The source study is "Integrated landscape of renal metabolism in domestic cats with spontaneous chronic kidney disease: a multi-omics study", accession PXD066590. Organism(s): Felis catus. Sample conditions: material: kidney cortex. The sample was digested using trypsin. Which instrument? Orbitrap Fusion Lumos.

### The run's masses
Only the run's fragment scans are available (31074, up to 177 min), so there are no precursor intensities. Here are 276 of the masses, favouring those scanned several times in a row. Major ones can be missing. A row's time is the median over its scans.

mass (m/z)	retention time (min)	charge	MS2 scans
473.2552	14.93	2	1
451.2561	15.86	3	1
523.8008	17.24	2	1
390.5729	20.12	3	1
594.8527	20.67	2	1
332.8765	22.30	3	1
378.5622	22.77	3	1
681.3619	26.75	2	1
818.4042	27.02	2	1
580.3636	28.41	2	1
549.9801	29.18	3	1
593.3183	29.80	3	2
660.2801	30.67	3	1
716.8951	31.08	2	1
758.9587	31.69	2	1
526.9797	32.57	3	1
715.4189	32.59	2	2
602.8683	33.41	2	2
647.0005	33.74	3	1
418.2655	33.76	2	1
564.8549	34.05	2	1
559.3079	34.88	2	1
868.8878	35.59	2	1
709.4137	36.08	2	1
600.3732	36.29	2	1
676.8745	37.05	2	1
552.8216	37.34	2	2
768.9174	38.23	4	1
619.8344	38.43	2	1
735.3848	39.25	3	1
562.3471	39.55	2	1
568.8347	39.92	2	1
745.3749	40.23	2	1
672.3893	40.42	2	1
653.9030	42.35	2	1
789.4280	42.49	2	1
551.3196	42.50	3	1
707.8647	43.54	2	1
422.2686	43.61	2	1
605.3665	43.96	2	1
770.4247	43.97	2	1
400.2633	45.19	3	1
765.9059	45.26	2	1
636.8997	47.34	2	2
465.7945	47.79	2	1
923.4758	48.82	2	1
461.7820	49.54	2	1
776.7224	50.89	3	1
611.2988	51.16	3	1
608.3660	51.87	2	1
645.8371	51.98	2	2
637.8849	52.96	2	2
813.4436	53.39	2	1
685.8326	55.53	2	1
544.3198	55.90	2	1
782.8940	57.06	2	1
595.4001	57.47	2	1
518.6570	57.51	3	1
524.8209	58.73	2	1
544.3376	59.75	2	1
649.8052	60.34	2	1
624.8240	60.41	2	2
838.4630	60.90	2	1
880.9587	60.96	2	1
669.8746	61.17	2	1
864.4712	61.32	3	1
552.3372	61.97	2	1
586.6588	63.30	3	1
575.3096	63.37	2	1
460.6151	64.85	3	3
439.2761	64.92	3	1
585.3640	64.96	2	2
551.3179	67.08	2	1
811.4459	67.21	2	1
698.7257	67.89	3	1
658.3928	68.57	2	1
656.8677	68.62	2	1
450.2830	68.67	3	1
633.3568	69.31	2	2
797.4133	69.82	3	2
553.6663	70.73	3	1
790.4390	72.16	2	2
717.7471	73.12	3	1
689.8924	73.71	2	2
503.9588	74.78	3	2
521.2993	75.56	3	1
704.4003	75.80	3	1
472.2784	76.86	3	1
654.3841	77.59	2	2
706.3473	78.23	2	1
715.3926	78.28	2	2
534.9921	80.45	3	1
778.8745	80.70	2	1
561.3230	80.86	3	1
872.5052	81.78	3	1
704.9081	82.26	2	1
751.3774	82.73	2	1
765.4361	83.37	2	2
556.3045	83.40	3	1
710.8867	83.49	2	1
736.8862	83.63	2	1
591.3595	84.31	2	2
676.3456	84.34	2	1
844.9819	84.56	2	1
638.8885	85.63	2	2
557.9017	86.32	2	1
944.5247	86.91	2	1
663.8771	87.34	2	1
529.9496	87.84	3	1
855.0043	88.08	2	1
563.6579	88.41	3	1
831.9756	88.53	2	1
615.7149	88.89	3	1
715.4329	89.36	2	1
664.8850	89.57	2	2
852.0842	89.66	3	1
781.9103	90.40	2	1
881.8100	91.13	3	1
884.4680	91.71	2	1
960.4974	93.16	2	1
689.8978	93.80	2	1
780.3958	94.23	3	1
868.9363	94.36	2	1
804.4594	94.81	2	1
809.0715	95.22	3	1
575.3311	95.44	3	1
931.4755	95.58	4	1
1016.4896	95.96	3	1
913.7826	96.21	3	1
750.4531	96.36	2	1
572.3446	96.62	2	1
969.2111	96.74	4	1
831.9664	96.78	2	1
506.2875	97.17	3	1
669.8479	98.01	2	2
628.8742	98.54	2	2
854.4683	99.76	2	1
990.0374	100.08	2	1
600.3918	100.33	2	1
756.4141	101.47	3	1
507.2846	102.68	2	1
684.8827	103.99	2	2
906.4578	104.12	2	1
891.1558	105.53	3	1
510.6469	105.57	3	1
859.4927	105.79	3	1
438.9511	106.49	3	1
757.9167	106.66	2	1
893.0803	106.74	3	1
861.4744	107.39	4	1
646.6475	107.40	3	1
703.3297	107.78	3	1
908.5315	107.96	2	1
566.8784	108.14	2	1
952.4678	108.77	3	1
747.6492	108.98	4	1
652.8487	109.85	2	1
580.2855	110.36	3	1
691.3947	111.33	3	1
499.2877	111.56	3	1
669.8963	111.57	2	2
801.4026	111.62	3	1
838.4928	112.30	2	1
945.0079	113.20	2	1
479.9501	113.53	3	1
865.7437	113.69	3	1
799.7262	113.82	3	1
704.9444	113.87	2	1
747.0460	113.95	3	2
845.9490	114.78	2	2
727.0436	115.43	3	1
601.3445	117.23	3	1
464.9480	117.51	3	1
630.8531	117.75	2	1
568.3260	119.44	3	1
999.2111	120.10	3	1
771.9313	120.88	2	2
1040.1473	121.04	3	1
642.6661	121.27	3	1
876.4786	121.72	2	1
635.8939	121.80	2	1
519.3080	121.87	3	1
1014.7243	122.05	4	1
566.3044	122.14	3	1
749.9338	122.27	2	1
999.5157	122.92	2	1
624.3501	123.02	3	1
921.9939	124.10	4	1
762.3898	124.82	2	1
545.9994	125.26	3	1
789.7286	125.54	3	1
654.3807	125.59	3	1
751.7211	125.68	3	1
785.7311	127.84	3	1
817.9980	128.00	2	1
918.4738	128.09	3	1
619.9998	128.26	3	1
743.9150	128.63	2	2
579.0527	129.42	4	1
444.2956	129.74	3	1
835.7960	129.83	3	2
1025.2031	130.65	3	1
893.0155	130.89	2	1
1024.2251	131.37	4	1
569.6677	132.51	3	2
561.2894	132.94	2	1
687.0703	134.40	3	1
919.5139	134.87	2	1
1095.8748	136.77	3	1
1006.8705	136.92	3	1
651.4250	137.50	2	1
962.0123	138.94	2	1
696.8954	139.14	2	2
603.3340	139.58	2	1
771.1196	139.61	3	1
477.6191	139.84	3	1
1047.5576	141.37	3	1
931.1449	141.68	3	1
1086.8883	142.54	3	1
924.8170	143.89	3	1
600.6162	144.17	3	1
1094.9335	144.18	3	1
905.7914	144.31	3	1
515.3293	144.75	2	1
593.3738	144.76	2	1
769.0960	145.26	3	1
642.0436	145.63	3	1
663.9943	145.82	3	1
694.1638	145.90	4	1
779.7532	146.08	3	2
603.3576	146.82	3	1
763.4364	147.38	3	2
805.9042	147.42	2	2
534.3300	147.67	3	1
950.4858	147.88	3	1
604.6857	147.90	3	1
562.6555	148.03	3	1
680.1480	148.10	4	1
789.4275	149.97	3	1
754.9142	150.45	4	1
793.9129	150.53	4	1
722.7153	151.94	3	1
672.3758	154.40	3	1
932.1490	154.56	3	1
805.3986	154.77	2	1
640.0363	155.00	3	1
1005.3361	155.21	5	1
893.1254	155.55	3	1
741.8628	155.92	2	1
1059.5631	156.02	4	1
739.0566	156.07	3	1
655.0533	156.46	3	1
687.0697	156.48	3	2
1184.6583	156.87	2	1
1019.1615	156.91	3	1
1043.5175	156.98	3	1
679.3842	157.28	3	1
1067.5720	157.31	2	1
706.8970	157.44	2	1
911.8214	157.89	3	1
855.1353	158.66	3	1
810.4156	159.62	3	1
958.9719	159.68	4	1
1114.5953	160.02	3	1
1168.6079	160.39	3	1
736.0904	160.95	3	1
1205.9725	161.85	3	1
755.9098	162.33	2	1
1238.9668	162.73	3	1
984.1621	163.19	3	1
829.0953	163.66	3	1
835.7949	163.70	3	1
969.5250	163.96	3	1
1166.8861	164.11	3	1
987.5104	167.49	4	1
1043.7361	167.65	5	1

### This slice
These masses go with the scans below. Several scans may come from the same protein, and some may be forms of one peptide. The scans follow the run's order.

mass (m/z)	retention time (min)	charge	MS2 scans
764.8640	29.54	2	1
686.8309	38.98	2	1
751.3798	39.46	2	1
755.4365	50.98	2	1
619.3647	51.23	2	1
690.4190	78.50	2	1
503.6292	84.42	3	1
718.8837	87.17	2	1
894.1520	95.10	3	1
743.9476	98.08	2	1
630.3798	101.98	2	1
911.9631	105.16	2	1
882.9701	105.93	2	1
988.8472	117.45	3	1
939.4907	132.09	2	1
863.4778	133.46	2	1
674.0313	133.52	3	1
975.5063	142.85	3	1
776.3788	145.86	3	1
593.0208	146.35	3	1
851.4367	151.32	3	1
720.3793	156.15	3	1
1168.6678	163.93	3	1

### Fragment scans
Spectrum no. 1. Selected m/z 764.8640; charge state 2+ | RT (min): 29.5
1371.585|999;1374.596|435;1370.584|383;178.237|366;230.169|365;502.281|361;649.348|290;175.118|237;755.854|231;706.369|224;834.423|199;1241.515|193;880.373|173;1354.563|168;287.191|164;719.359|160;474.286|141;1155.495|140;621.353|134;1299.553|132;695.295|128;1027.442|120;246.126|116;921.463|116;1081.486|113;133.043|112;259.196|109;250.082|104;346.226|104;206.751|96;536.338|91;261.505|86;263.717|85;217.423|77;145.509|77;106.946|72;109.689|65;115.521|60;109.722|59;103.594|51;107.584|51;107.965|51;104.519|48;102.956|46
Labelled peaks: y1 (175.118); y5 (695.295); y7 (880.373); y8 (1027.442); y9 (1155.495); b1 (287.191); b3 (502.281); b4 (649.348); b5 (706.369); b6 (834.423); b7 (921.463); b8 (1081.486); b9 (1241.515); a1 (259.196); a2 (346.226); a3 (474.286); a4 (621.353); parent-H2O 2+ (755.854); imm(C(cam)) (133.043); intact tag (230.169)
Peptide call: [TMT6plex]-GSQFGQSC[Carbamidomethyl]C[Carbamidomethyl]LR (prob. 99%)

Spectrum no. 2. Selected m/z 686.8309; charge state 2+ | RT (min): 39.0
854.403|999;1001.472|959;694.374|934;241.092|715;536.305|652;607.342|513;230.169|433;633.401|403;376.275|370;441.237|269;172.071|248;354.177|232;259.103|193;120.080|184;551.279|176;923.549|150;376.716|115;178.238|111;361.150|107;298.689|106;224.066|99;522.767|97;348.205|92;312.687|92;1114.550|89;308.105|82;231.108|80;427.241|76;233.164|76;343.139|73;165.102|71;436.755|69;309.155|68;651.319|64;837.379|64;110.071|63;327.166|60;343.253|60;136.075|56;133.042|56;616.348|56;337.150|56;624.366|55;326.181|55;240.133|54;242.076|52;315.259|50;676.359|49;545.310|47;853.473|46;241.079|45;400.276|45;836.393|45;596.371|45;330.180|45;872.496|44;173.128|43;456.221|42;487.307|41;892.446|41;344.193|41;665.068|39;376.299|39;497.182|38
Labelled peaks: y1 (376.275); y2 (536.305); y3 (607.342); y4 (694.374); y5 (854.403); y6 (1001.472); y7 (1114.550); b2 (172.071); b3 (259.103); y4-H2O (676.359); y5-H2O (836.393); y5-NH3 (837.379); b3-H2O (241.092); b3-NH3 (242.076); b4-H2O (354.177); a3 (231.108); internal FC[Carbamidomethyl] (308.105); imm(F) (120.080); imm(C(cam)) (133.042); intact tag (230.169)
Peptide call: NGSLFC[Carbamidomethyl]SAC[Carbamidomethyl]K[TMT6plex] (prob. 99%)

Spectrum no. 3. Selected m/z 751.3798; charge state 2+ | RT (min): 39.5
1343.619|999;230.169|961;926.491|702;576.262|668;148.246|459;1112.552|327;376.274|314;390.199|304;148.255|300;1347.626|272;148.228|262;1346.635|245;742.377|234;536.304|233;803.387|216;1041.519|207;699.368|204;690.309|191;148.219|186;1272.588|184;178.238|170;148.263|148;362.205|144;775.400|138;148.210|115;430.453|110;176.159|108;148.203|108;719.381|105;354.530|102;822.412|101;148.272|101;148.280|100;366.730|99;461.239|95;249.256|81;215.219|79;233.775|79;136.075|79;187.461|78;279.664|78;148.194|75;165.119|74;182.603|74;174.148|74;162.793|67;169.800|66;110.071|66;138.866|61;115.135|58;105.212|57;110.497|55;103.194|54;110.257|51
Labelled peaks: y1 (376.274); y2 (536.304); y3 (699.368); y6 (926.491); y7 (1041.519); y8 (1112.552); b1 (390.199); b2 (461.239); b3 (576.262); b5 (690.309); b6 (803.387); a1 (362.205); parent-H2O 2+ (742.377); imm(Y) (136.075); intact tag (230.169)
Peptide call: [TMT6plex]-C[Carbamidomethyl]ADGGLYC[Carbamidomethyl]K[TMT6plex] (prob. 99%)

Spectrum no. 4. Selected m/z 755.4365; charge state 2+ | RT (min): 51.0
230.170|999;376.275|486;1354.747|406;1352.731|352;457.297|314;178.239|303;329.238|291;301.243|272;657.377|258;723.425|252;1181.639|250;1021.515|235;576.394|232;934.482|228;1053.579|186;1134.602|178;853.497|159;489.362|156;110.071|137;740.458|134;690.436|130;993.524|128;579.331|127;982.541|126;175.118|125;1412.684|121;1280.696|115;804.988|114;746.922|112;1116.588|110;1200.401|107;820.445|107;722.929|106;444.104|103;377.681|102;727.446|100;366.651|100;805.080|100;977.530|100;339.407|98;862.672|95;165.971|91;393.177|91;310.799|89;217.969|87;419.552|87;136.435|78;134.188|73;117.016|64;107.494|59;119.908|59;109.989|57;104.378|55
Labelled peaks: y1 (376.275); y2 (489.362); y3 (576.394); y4 (690.436); y5 (853.497); y6 (982.541); y7 (1053.579); y8 (1181.639); b1 (329.238); b2 (457.297); b4 (657.377); b5 (820.445); b6 (934.482); b7 (1021.515); b8 (1134.602); b8-H2O (1116.588); a1 (301.243); a7 (993.524); parent-NH3 2+ (746.922); intact tag (230.170)
Peptide call: [TMT6plex]-VQAEYNSIK[TMT6plex] (prob. 99%)

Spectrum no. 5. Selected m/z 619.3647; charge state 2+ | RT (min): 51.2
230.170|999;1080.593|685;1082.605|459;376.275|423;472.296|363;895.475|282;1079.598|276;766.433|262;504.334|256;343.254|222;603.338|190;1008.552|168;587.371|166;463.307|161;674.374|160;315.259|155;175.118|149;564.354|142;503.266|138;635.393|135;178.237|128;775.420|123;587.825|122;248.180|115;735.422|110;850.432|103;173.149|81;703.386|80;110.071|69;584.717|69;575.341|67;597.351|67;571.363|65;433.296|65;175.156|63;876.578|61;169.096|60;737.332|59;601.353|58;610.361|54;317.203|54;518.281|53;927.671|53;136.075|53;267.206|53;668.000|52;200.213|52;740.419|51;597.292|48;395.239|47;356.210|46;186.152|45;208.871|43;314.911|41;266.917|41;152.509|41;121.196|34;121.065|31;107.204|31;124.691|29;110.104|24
Labelled peaks: y1 (376.275); y2 (463.307); y3 (564.354); y4 (635.393); y5 (766.433); y6 (895.475); b1 (343.254); b2 (472.296); b3 (603.338); b4 (674.374); b5 (775.420); a1 (315.259); a3 (575.341); parent-H2O 2+ (610.361); intact tag (230.170)
Peptide call: [TMT6plex]-LEMATSK[TMT6plex] (prob. 99%)

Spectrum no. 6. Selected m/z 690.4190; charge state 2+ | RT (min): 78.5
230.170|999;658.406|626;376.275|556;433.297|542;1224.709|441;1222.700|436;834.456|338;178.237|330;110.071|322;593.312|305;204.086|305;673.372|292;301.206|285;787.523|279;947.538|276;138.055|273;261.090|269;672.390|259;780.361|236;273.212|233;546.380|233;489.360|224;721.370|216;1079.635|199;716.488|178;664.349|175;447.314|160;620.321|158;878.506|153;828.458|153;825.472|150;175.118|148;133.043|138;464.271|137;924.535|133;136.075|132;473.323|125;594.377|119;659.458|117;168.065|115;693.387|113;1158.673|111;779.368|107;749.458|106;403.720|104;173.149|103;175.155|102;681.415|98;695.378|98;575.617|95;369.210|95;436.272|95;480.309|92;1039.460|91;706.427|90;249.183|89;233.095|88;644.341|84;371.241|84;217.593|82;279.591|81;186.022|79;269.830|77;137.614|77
Labelled peaks: y1 (376.275); y2 (433.297); y3 (546.380); y4 (659.458); y5 (716.488); y6 (787.523); y8 (1079.635); b1 (301.206); b2 (464.271); b3 (593.312); b4 (664.349); b5 (721.370); b6 (834.456); b7 (947.538); a1 (273.212); a2 (436.272); parent-H2O 2+ (681.415); imm(Y) (136.075); intact tag (230.170)
Peptide call: [TMT6plex]-AYEAGLIGK[TMT6plex] (prob. 99%)

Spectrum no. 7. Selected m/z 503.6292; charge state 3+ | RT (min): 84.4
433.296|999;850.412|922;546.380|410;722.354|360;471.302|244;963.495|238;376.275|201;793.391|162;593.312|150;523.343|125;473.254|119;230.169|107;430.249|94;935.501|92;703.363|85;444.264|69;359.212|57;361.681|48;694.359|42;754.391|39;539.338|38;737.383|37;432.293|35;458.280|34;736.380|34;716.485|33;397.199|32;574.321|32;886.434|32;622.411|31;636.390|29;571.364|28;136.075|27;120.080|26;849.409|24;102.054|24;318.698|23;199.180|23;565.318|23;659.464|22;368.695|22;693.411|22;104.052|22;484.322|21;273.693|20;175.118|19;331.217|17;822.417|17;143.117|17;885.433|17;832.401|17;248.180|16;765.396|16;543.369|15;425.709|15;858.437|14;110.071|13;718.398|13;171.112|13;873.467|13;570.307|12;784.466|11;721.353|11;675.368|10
Compared with scan 6, this peptide measures about 129.04 Da heavier. Recurring here: scan 6's y1, y2, y3, y4 and y5. Moved by the same mass: scan 6's b1 to 430.249 (b2 here), b2 to 593.312 (b3 here), b3 to 722.354 (b4 here), b4 to 793.391 (b5 here), b5 to 850.412 (b6 here).
Labelled peaks: y1 (376.275); y2 (433.296); y3 (546.380); y3 2+ (273.693); y4 (659.464); y5 (716.485); b1 (359.212); b2 (430.249); b3 (593.312); b4 (722.354); b5 (793.391); b6 (850.412); b7 (963.495); b6-H2O (832.401); a1 (331.217); a3 (565.318); a4 (694.359); a5 (765.396); a6 (822.417); a7 (935.501); internal GL-CO (143.117); internal GL (171.112); imm(E) (102.054); imm(Y) (136.075); intact tag (230.169)
Peptide call: [TMT6plex]-EAYEAGLIGK[TMT6plex] (prob. 99%)

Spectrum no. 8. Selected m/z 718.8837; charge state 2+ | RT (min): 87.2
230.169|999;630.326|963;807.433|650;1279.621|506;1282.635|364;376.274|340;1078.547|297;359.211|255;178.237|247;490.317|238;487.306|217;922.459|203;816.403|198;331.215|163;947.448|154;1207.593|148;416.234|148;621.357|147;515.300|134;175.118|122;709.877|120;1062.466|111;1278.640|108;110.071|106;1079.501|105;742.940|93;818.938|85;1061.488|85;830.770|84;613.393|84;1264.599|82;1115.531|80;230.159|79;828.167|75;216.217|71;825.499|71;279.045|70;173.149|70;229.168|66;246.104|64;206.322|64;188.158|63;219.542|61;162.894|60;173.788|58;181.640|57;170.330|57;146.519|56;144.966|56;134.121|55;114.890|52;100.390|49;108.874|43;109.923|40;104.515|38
Labelled peaks: y1 (376.274); y2 (490.317); y3 (621.357); y4 (807.433); y5 (922.459); y7 (1078.547); b1 (359.211); b2 (416.234); b3 (515.300); b4 (630.326); b5 (816.403); b6 (947.448); b7 (1061.488); a1 (331.215); a3 (487.306); parent-H2O 2+ (709.877); intact tag (230.169)
Peptide call: [TMT6plex]-EGVDWMNK[TMT6plex] (prob. 99%)

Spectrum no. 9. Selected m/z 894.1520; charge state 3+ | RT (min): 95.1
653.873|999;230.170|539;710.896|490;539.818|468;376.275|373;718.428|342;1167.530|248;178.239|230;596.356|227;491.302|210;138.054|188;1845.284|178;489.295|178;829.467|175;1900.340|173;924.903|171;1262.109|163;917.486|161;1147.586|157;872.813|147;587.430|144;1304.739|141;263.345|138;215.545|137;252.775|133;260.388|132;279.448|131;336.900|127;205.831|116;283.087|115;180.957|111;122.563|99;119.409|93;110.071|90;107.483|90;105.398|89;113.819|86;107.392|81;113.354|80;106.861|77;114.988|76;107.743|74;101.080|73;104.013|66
Labelled peaks: y1 (376.275); y2 (491.302); y5 (718.428); y9 (1147.586); b1 (587.430); b4 2+ (489.295); b5 2+ (539.818); b6 2+ (596.356); b7 2+ (653.873); b8 2+ (710.896); b12 2+ (917.486); y6-H2O (829.467); intact tag (230.170)
Peptide call: [TMT6plex]-K[TMT6plex]FNETLN[Deamidated]NIGENEGGIDK[TMT6plex] (prob. 95%)

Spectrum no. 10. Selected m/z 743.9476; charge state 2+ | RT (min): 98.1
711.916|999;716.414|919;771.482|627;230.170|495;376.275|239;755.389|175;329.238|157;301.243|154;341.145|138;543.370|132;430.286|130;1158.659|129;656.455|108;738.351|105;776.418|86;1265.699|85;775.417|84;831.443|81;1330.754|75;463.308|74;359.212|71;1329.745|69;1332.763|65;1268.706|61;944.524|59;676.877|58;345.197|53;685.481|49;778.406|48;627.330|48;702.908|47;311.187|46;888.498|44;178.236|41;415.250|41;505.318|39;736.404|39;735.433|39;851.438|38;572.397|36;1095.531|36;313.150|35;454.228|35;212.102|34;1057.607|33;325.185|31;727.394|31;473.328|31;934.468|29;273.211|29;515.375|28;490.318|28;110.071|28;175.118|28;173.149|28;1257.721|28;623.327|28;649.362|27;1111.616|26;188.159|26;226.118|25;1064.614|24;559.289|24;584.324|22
Labelled peaks: y1 (376.275); y2 (505.318); y4 (716.414); y5 (831.443); y6 (944.524); y7 (1057.607); y8 (1158.659); b1 (329.238); b2 (430.286); b3 (543.370); b4 (656.455); b5 (771.482); b8 (1111.616); a1 (301.243); a3 (515.375); parent-NH3 2+ (735.433); internal PN (212.102); internal PNE (341.145); intact tag (230.170)
Peptide call: [TMT6plex]-VTLLDPNEK[TMT6plex] (prob. 99%)

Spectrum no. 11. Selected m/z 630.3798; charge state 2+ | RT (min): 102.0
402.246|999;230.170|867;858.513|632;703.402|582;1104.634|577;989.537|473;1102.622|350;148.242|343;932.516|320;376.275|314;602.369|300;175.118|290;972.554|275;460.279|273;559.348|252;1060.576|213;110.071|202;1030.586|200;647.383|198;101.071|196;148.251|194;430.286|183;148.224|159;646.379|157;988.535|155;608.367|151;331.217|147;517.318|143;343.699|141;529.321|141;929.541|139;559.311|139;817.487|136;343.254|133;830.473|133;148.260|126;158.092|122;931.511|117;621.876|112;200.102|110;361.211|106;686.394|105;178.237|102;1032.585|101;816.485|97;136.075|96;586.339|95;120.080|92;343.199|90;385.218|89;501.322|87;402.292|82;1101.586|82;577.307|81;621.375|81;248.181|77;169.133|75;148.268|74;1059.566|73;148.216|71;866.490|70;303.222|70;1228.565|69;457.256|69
Labelled peaks: y1 (175.118); y3 (402.246); y7 (830.473); b1 (343.254); b2 (430.286); b6 (858.513); b7 (972.554); y1-NH3 (158.092); y3-NH3 (385.218); a2 (402.292); parent-H2O 2+ (621.375); intact tag (230.170); parent-H2O 2+ M+1 (621.876)
Peptide call: [TMT6plex]-ISELSVNLR (prob. 70%)

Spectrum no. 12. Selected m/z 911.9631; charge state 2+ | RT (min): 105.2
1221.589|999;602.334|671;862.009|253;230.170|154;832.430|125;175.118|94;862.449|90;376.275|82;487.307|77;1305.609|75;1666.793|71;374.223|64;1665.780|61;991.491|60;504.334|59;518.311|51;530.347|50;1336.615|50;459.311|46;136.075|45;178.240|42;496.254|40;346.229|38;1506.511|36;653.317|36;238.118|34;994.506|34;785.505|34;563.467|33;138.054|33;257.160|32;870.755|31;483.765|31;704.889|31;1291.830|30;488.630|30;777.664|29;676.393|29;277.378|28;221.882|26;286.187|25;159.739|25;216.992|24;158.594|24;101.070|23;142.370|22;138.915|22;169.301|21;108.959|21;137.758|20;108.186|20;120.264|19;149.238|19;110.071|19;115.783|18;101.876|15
Labelled peaks: y1 (175.118); y4 (518.311); y7 (832.430); y10 (1221.589); y11 (1336.615); b2 (374.223); b3 (487.307); b4 (602.334); b6 (862.449); b7 (991.491); b10 (1305.609); y2-NH3 (257.160); a2 (346.229); a3 (459.311); imm(Q) (101.070); imm(Y) (136.075); intact tag (230.170)
Peptide call: [TMT6plex]-GSLDPYEGQEIMVR (prob. 99%)

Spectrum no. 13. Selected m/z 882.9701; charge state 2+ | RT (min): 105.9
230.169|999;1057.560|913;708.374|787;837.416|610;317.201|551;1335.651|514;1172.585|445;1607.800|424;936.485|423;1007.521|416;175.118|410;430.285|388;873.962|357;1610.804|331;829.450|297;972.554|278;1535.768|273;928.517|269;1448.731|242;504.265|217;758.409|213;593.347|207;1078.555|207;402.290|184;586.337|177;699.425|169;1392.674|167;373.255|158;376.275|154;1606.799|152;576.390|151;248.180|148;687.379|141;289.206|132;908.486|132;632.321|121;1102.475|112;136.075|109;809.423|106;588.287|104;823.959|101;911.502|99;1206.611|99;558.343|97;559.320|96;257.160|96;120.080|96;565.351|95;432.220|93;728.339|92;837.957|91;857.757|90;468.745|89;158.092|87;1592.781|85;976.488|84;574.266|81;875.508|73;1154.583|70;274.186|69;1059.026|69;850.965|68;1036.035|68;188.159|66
Labelled peaks: y1 (175.118); y2 (274.186); y3 (373.255); y5 (559.320); y6 (687.379); y7 (758.409); y8 (829.450); y9 (928.517); y10 (1057.560); y11 (1172.585); y12 (1335.651); y13 (1448.731); b1 (317.201); b2 (430.285); b3 (593.347); b4 (708.374); b5 (837.416); b6 (936.485); b7 (1007.521); b8 (1078.555); b9 (1206.611); b11 (1392.674); y1-NH3 (158.092); y2-NH3 (257.160); y11-H2O (1154.583); a1 (289.206); a2 (402.290); a3 (565.351); a5 (809.423); a6 (908.486); parent-H2O 2+ (873.962); imm(Y) (136.075); intact tag (230.169)
Peptide call: [TMT6plex]-SLYDEVAAQGEVVR (prob. 99%)

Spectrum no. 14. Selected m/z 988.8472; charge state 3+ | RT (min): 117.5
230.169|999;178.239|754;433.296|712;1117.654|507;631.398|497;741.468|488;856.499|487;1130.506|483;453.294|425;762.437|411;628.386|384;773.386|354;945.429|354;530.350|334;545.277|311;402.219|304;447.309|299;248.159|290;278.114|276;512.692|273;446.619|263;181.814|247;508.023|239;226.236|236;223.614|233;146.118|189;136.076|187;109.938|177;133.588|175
Labelled peaks: y2 (433.296); y4 2+ (453.294); y6 (1117.654); b2 (402.219); b4 (628.386); b5 (741.468); b6 (856.499); intact tag (230.169)
Peptide call: [TMT6plex]-GDILLDENC[Carbamidomethyl]C[Carbamidomethyl]VESLPDK[TMT6plex]DGK[TMT6plex] (prob. 90%)

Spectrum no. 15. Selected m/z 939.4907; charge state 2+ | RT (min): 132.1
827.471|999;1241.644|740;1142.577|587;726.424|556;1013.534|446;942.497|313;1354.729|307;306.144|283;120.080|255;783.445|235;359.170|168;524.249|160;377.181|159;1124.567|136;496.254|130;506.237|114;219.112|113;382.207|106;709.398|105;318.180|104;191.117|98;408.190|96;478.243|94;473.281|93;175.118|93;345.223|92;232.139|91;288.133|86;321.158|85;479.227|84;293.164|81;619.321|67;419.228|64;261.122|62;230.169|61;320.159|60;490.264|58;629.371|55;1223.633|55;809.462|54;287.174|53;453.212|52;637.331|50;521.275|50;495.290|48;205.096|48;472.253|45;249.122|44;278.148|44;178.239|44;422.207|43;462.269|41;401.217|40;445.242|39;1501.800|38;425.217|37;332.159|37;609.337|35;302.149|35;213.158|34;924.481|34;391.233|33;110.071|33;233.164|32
Labelled peaks: none made
Peptide call: no peptide assigned

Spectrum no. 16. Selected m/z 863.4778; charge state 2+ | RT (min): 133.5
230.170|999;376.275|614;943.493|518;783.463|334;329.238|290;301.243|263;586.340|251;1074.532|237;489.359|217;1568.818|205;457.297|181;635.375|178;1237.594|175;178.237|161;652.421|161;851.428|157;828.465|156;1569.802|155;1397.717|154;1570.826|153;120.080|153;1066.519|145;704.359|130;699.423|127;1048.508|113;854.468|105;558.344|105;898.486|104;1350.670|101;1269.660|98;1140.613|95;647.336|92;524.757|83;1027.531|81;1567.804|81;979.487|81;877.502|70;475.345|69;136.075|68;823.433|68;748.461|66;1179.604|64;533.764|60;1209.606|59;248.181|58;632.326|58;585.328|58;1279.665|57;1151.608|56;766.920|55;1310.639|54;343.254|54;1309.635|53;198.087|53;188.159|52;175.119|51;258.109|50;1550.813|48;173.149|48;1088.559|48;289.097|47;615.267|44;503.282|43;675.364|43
Labelled peaks: y1 (376.275); y2 (489.359); y3 (652.421); y4 (783.463); y5 (898.486); y6 (1027.531); y7 (1140.613); y8 (1269.660); y9 (1397.717); b1 (329.238); b2 (457.297); b3 (586.340); b4 (699.423); b5 (828.465); b6 (943.493); b7 (1074.532); b8 (1237.594); b9 (1350.670); a1 (301.243); a3 (558.344); a8 (1209.606); parent-H2O 2+ (854.468); internal QE (258.109); imm(Y) (136.075); intact tag (230.170)
Peptide call: [TMT6plex]-VQELEDMYLK[TMT6plex] (prob. 99%)
Likely co-fragmented peptide: [TMT6plex]-LC[Carbamidomethyl]GSGFQSIVSGC[Carbamidomethyl]QEIC[Carbamidomethyl]VK[TMT6plex], 3+, precursor 863.11. Ions: y2 (475.345); b2 (503.282); y3 (635.375); b4 (647.336); b5 (704.359); y4 (748.461); b6 (851.428); y5 (877.502); b7 (979.487); b8 (1066.519); b9 (1179.604); y9 (1309.635)

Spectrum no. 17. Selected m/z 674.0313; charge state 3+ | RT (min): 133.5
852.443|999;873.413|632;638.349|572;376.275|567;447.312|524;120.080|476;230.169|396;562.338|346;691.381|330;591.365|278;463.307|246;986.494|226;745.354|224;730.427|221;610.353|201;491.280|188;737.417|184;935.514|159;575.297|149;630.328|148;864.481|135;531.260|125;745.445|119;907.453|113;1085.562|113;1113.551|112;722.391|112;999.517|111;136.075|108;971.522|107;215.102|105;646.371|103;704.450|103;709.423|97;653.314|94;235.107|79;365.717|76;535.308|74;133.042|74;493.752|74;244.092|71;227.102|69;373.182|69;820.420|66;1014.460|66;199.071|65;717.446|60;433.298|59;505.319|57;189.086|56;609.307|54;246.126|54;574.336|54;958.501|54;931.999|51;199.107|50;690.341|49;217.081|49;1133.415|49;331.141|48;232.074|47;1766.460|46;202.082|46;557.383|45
Labelled peaks: y1 (376.275); y2 (463.307); y3 (591.365); y4 (704.450); y5 (864.481); y6 (935.514); y8 2+ (574.336); b3 (531.260); b4 (630.328); b5 (745.354); b6 (873.413); b7 (986.494); b8 (1085.562); a7 (958.501); internal VAC[Carbamidomethyl] (331.141); imm(C(cam)) (133.042); intact tag (230.169)
Peptide call: [TMT6plex]-GEDVDQLVAC[Carbamidomethyl]IQSK[TMT6plex] (prob. 99%)

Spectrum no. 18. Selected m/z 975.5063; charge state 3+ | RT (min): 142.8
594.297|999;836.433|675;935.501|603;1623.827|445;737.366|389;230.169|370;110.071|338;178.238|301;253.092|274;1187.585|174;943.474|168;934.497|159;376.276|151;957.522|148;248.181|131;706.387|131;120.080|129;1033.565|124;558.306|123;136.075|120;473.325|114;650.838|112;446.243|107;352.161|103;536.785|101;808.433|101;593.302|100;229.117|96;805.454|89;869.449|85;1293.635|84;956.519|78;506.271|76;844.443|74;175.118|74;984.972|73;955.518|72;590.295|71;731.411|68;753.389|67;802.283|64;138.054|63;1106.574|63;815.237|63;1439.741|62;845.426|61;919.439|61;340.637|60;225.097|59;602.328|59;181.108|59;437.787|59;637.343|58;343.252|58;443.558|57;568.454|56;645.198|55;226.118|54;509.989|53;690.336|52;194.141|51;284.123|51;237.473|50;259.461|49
Labelled peaks: y1 (175.118); y4 (506.271); y5 (593.302); y6 (706.387); y7 (805.454); y8 (934.497); y9 (1033.565); y13 (1439.741); y15 (1623.827); b2 (446.243); b4 (590.295); b5 (737.366); b6 (836.433); b7 (935.501); b8 2+ (536.785); b9 (1187.585); b9 2+ (594.297); b10 2+ (650.838); y10-NH3 2+ (558.306); a6 (808.433); internal HD-CO (225.097); internal DI (229.117); internal HD (253.092); internal VHD (352.161); imm(H) (110.071); imm(F) (120.080); imm(Y) (136.075); intact tag (230.169)
Peptide call: [TMT6plex]-TDGSFVVHDIPSGSYVVEVISPAYR at M+1 (prob. 99%)

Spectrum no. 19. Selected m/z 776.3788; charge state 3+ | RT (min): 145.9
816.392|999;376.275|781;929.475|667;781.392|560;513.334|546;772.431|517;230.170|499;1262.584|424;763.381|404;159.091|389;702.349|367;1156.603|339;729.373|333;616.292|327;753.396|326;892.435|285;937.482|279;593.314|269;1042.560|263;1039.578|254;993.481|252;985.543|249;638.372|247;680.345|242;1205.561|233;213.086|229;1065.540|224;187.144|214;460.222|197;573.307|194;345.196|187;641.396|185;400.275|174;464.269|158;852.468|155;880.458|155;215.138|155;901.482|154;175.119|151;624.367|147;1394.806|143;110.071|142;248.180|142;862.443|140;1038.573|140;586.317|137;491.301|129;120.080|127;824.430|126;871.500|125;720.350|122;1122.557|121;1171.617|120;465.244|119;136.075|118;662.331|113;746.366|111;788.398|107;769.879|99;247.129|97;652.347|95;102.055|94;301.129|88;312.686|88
Labelled peaks: y1 (175.119); y4 (616.292); y5 (729.373); y6 (892.435); y7 (993.481); y9 (1205.561); y10 (1262.584); b2 (464.269); b3 (593.314); b4 (680.345); b5 (781.392); b6 (880.458); b7 (937.482); b8 (1065.540); b9 (1122.557); b4-H2O (662.331); b5-H2O (763.381); b6-H2O (862.443); a4 (652.347); a5 (753.396); a6 (852.468); imm(E) (102.055); imm(F) (120.080); imm(Y) (136.075); intact tag (230.170)
Peptide call: [TMT6plex]-SFESTVGQGPDTYIYMFR (prob. 99%)

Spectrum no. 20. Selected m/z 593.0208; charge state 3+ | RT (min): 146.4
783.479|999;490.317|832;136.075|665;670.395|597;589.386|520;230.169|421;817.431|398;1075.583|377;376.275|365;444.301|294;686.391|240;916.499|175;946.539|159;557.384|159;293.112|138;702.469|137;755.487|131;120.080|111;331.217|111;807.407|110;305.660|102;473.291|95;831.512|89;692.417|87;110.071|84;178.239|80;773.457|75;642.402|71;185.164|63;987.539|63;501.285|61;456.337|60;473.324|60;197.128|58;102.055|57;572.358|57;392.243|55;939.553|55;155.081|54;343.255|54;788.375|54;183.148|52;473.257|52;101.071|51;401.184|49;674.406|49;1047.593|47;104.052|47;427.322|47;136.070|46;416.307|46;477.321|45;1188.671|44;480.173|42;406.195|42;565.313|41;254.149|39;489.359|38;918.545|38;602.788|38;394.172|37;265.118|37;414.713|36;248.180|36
Labelled peaks: y1 (376.275); y2 (490.317); y3 (589.386); y4 (702.469); y5 (831.512); b1 (331.217); b2 (444.301); b4 (670.395); b5 (783.479); b6 (946.539); b7 (1075.583); b8 (1188.671); y2-NH3 (473.291); y3-NH3 (572.358); a2 (416.307); a4 (642.402); a5 (755.487); a6 (918.545); a7 (1047.593); internal YE-CO (265.118); internal YE (293.112); internal ELY (406.195); imm(E) (102.055); imm(Y) (136.075); intact tag (230.169)
Peptide call: [TMT6plex]-TLPELYELVNK[TMT6plex] (prob. 99%)

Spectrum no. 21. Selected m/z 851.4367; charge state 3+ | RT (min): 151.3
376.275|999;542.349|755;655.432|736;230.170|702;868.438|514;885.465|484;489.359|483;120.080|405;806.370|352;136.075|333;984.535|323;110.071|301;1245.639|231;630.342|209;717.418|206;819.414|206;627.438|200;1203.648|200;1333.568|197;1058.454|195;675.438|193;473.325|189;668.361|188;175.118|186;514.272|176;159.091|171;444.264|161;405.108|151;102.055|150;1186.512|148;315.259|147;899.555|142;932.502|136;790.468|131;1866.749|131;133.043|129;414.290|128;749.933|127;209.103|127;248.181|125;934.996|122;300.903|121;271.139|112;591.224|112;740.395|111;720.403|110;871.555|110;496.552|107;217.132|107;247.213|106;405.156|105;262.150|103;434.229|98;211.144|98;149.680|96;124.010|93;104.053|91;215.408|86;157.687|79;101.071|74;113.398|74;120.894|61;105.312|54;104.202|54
Labelled peaks: y1 (376.275); y2 (489.359); y3 (675.438); y4 (790.468); b2 (414.290); b3 (542.349); b4 (655.432); b6 (899.555); b9 (1245.639); a1 (315.259); a4 (627.438); a6 (871.555); internal DC[Carbamidomethyl]E (405.108); internal PFC[Carbamidomethyl] (405.156); internal PFC[Carbamidomethyl]GE (591.224); imm(Q) (101.071); imm(E) (102.055); imm(F) (120.080); imm(C(cam)) (133.043); imm(W) (159.091); intact tag (230.170)
Peptide call: [TMT6plex]-IAQIPFC[Carbamidomethyl]GEIDC[Carbamidomethyl]EDWIK[TMT6plex] (prob. 99%)

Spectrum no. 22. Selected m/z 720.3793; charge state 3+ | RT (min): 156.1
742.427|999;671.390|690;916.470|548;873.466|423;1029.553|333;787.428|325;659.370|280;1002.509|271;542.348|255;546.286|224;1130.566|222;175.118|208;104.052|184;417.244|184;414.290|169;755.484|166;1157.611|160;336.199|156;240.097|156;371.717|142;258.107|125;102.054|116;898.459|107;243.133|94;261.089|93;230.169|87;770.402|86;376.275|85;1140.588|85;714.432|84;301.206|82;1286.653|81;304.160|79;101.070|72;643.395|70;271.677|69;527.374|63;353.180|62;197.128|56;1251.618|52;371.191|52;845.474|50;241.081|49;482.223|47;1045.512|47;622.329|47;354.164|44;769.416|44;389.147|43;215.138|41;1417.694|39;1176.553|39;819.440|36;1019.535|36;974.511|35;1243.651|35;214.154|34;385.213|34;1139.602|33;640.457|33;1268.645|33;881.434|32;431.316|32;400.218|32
Labelled peaks: y1 (175.118); y2 (304.160); y3 (417.244); y4 (546.286); y5 (659.370); y6 (787.428); y7 (916.470); y8 (1029.553); y9 (1157.611); y10 (1286.653); y11 (1417.694); b1 (301.206); b2 (414.290); b3 (542.348); b4 (671.390); b5 (742.427); b6 (873.466); b7 (1002.509); b8 (1130.566); b9 (1243.651); y3-NH3 (400.218); y6-H2O (769.416); y6-NH3 (770.402); y6-H2O 2+ (385.213); y7-H2O (898.459); y9-H2O (1139.602); y9-NH3 (1140.588); y10-H2O (1268.645); a4 (643.395); a5 (714.432); a6 (845.474); a7 (974.511); internal LE-CO (215.138); internal QE-H2O (240.097); internal LE (243.133); internal QE (258.107); internal ME (261.089); internal LQE-H2O (353.180); internal LQE (371.191); internal MEQ (389.147); imm(Q) (101.070); imm(E) (102.054); imm(M) (104.052); intact tag (230.169)
Peptide call: [TMT6plex]-ALQEAMEQLEQLELER (prob. 99%)

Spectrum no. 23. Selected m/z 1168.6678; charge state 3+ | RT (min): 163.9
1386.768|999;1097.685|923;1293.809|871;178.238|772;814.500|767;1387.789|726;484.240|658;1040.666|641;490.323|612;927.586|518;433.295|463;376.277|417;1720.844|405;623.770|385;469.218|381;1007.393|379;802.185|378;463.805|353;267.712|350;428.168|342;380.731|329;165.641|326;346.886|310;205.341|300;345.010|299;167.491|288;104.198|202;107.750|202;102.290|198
Labelled peaks: y1 (376.277); y2 (433.295); y6 2+ (380.731); y12 (1386.768); b2 (490.323); b5 (814.500); b6 (927.586); b7 (1040.666); b8 (1097.685); b10 (1293.809)
Peptide call: [TMT6plex]-LFPVQLLGPVPEDGIALGAPVLTESGQAAGK[TMT6plex] at M+1 (prob. 90%)

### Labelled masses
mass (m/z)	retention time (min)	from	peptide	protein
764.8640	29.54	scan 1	[TMT6plex]-GSQFGQSC[Carbamidomethyl]C[Carbamidomethyl]LR	EPRS1
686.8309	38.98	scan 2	NGSLFC[Carbamidomethyl]SAC[Carbamidomethyl]K[TMT6plex]	CORO1B
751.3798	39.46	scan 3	[TMT6plex]-C[Carbamidomethyl]ADGGLYC[Carbamidomethyl]K[TMT6plex]	GBE1
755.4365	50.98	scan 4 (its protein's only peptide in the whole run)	[TMT6plex]-VQAEYNSIK[TMT6plex]	FNDC3A (rests on one peptide)
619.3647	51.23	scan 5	[TMT6plex]-LEMATSK[TMT6plex]	SWAP70
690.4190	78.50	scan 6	[TMT6plex]-AYEAGLIGK[TMT6plex]	NDUFV1
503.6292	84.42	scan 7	[TMT6plex]-EAYEAGLIGK[TMT6plex]	NDUFV1
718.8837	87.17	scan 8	[TMT6plex]-EGVDWMNK[TMT6plex]	NDUFV1
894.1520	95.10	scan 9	[TMT6plex]-K[TMT6plex]FNETLN[Deamidated]NIGENEGGIDK[TMT6plex]	GBE1
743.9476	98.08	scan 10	[TMT6plex]-VTLLDPNEK[TMT6plex]	CYB5R1
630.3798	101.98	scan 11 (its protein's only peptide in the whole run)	[TMT6plex]-ISELSVNLR (uncertain)	CXCL10, if the peptide is right (rests on one peptide)
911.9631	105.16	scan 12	[TMT6plex]-GSLDPYEGQEIMVR	PAFAH2
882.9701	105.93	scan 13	[TMT6plex]-SLYDEVAAQGEVVR	EPRS1
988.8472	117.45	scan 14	[TMT6plex]-GDILLDENC[Carbamidomethyl]C[Carbamidomethyl]VESLPDK[TMT6plex]DGK[TMT6plex]	SWAP70
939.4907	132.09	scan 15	not assigned	-
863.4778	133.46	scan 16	[TMT6plex]-VQELEDMYLK[TMT6plex]	SWAP70
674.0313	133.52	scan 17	[TMT6plex]-GEDVDQLVAC[Carbamidomethyl]IQSK[TMT6plex]	PDXDC1
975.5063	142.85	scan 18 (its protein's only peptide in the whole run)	[TMT6plex]-TDGSFVVHDIPSGSYVVEVISPAYR at M+1	EMC7 (rests on one peptide)
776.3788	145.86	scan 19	[TMT6plex]-SFESTVGQGPDTYIYMFR	M6PR
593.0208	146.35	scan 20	[TMT6plex]-TLPELYELVNK[TMT6plex]	FUCA2
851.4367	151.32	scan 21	[TMT6plex]-IAQIPFC[Carbamidomethyl]GEIDC[Carbamidomethyl]EDWIK[TMT6plex]	EPRS1
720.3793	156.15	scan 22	[TMT6plex]-ALQEAMEQLEQLELER	SWAP70
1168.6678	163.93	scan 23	[TMT6plex]-LFPVQLLGPVPEDGIALGAPVLTESGQAAGK[TMT6plex] at M+1	IBA57

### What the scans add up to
- Scans 1, 13 and 21: 3 peptides of Glutamate--tRNA ligase (EPRS1, A0ABI7W2Q3). These scans cover residues 329-339, 831-844 and 1448-1464 of its 1576 residues.
- Scans 3 and 9: 2 peptides of 1,4-alpha-glucan-branching enzyme (GBE1, Q6T308). These scans cover residues 48-65 and 78-86 of its 699 residues.
- Scans 5, 14, 16 and 22: 4 peptides of PH domain-containing protein (SWAP70, A0ABI7Y772). These scans cover residues 252-271, 419-428, 495-510 and 524-530 of its 585 residues.
- Scans 6, 7 and 8: 3 peptides of NADH dehydrogenase [ubiquinone] flavoprotein 1, mitochondrial (NDUFV1, A0ABI7YUI9). These scans cover residues 175-184 and 387-394 of its 464 residues.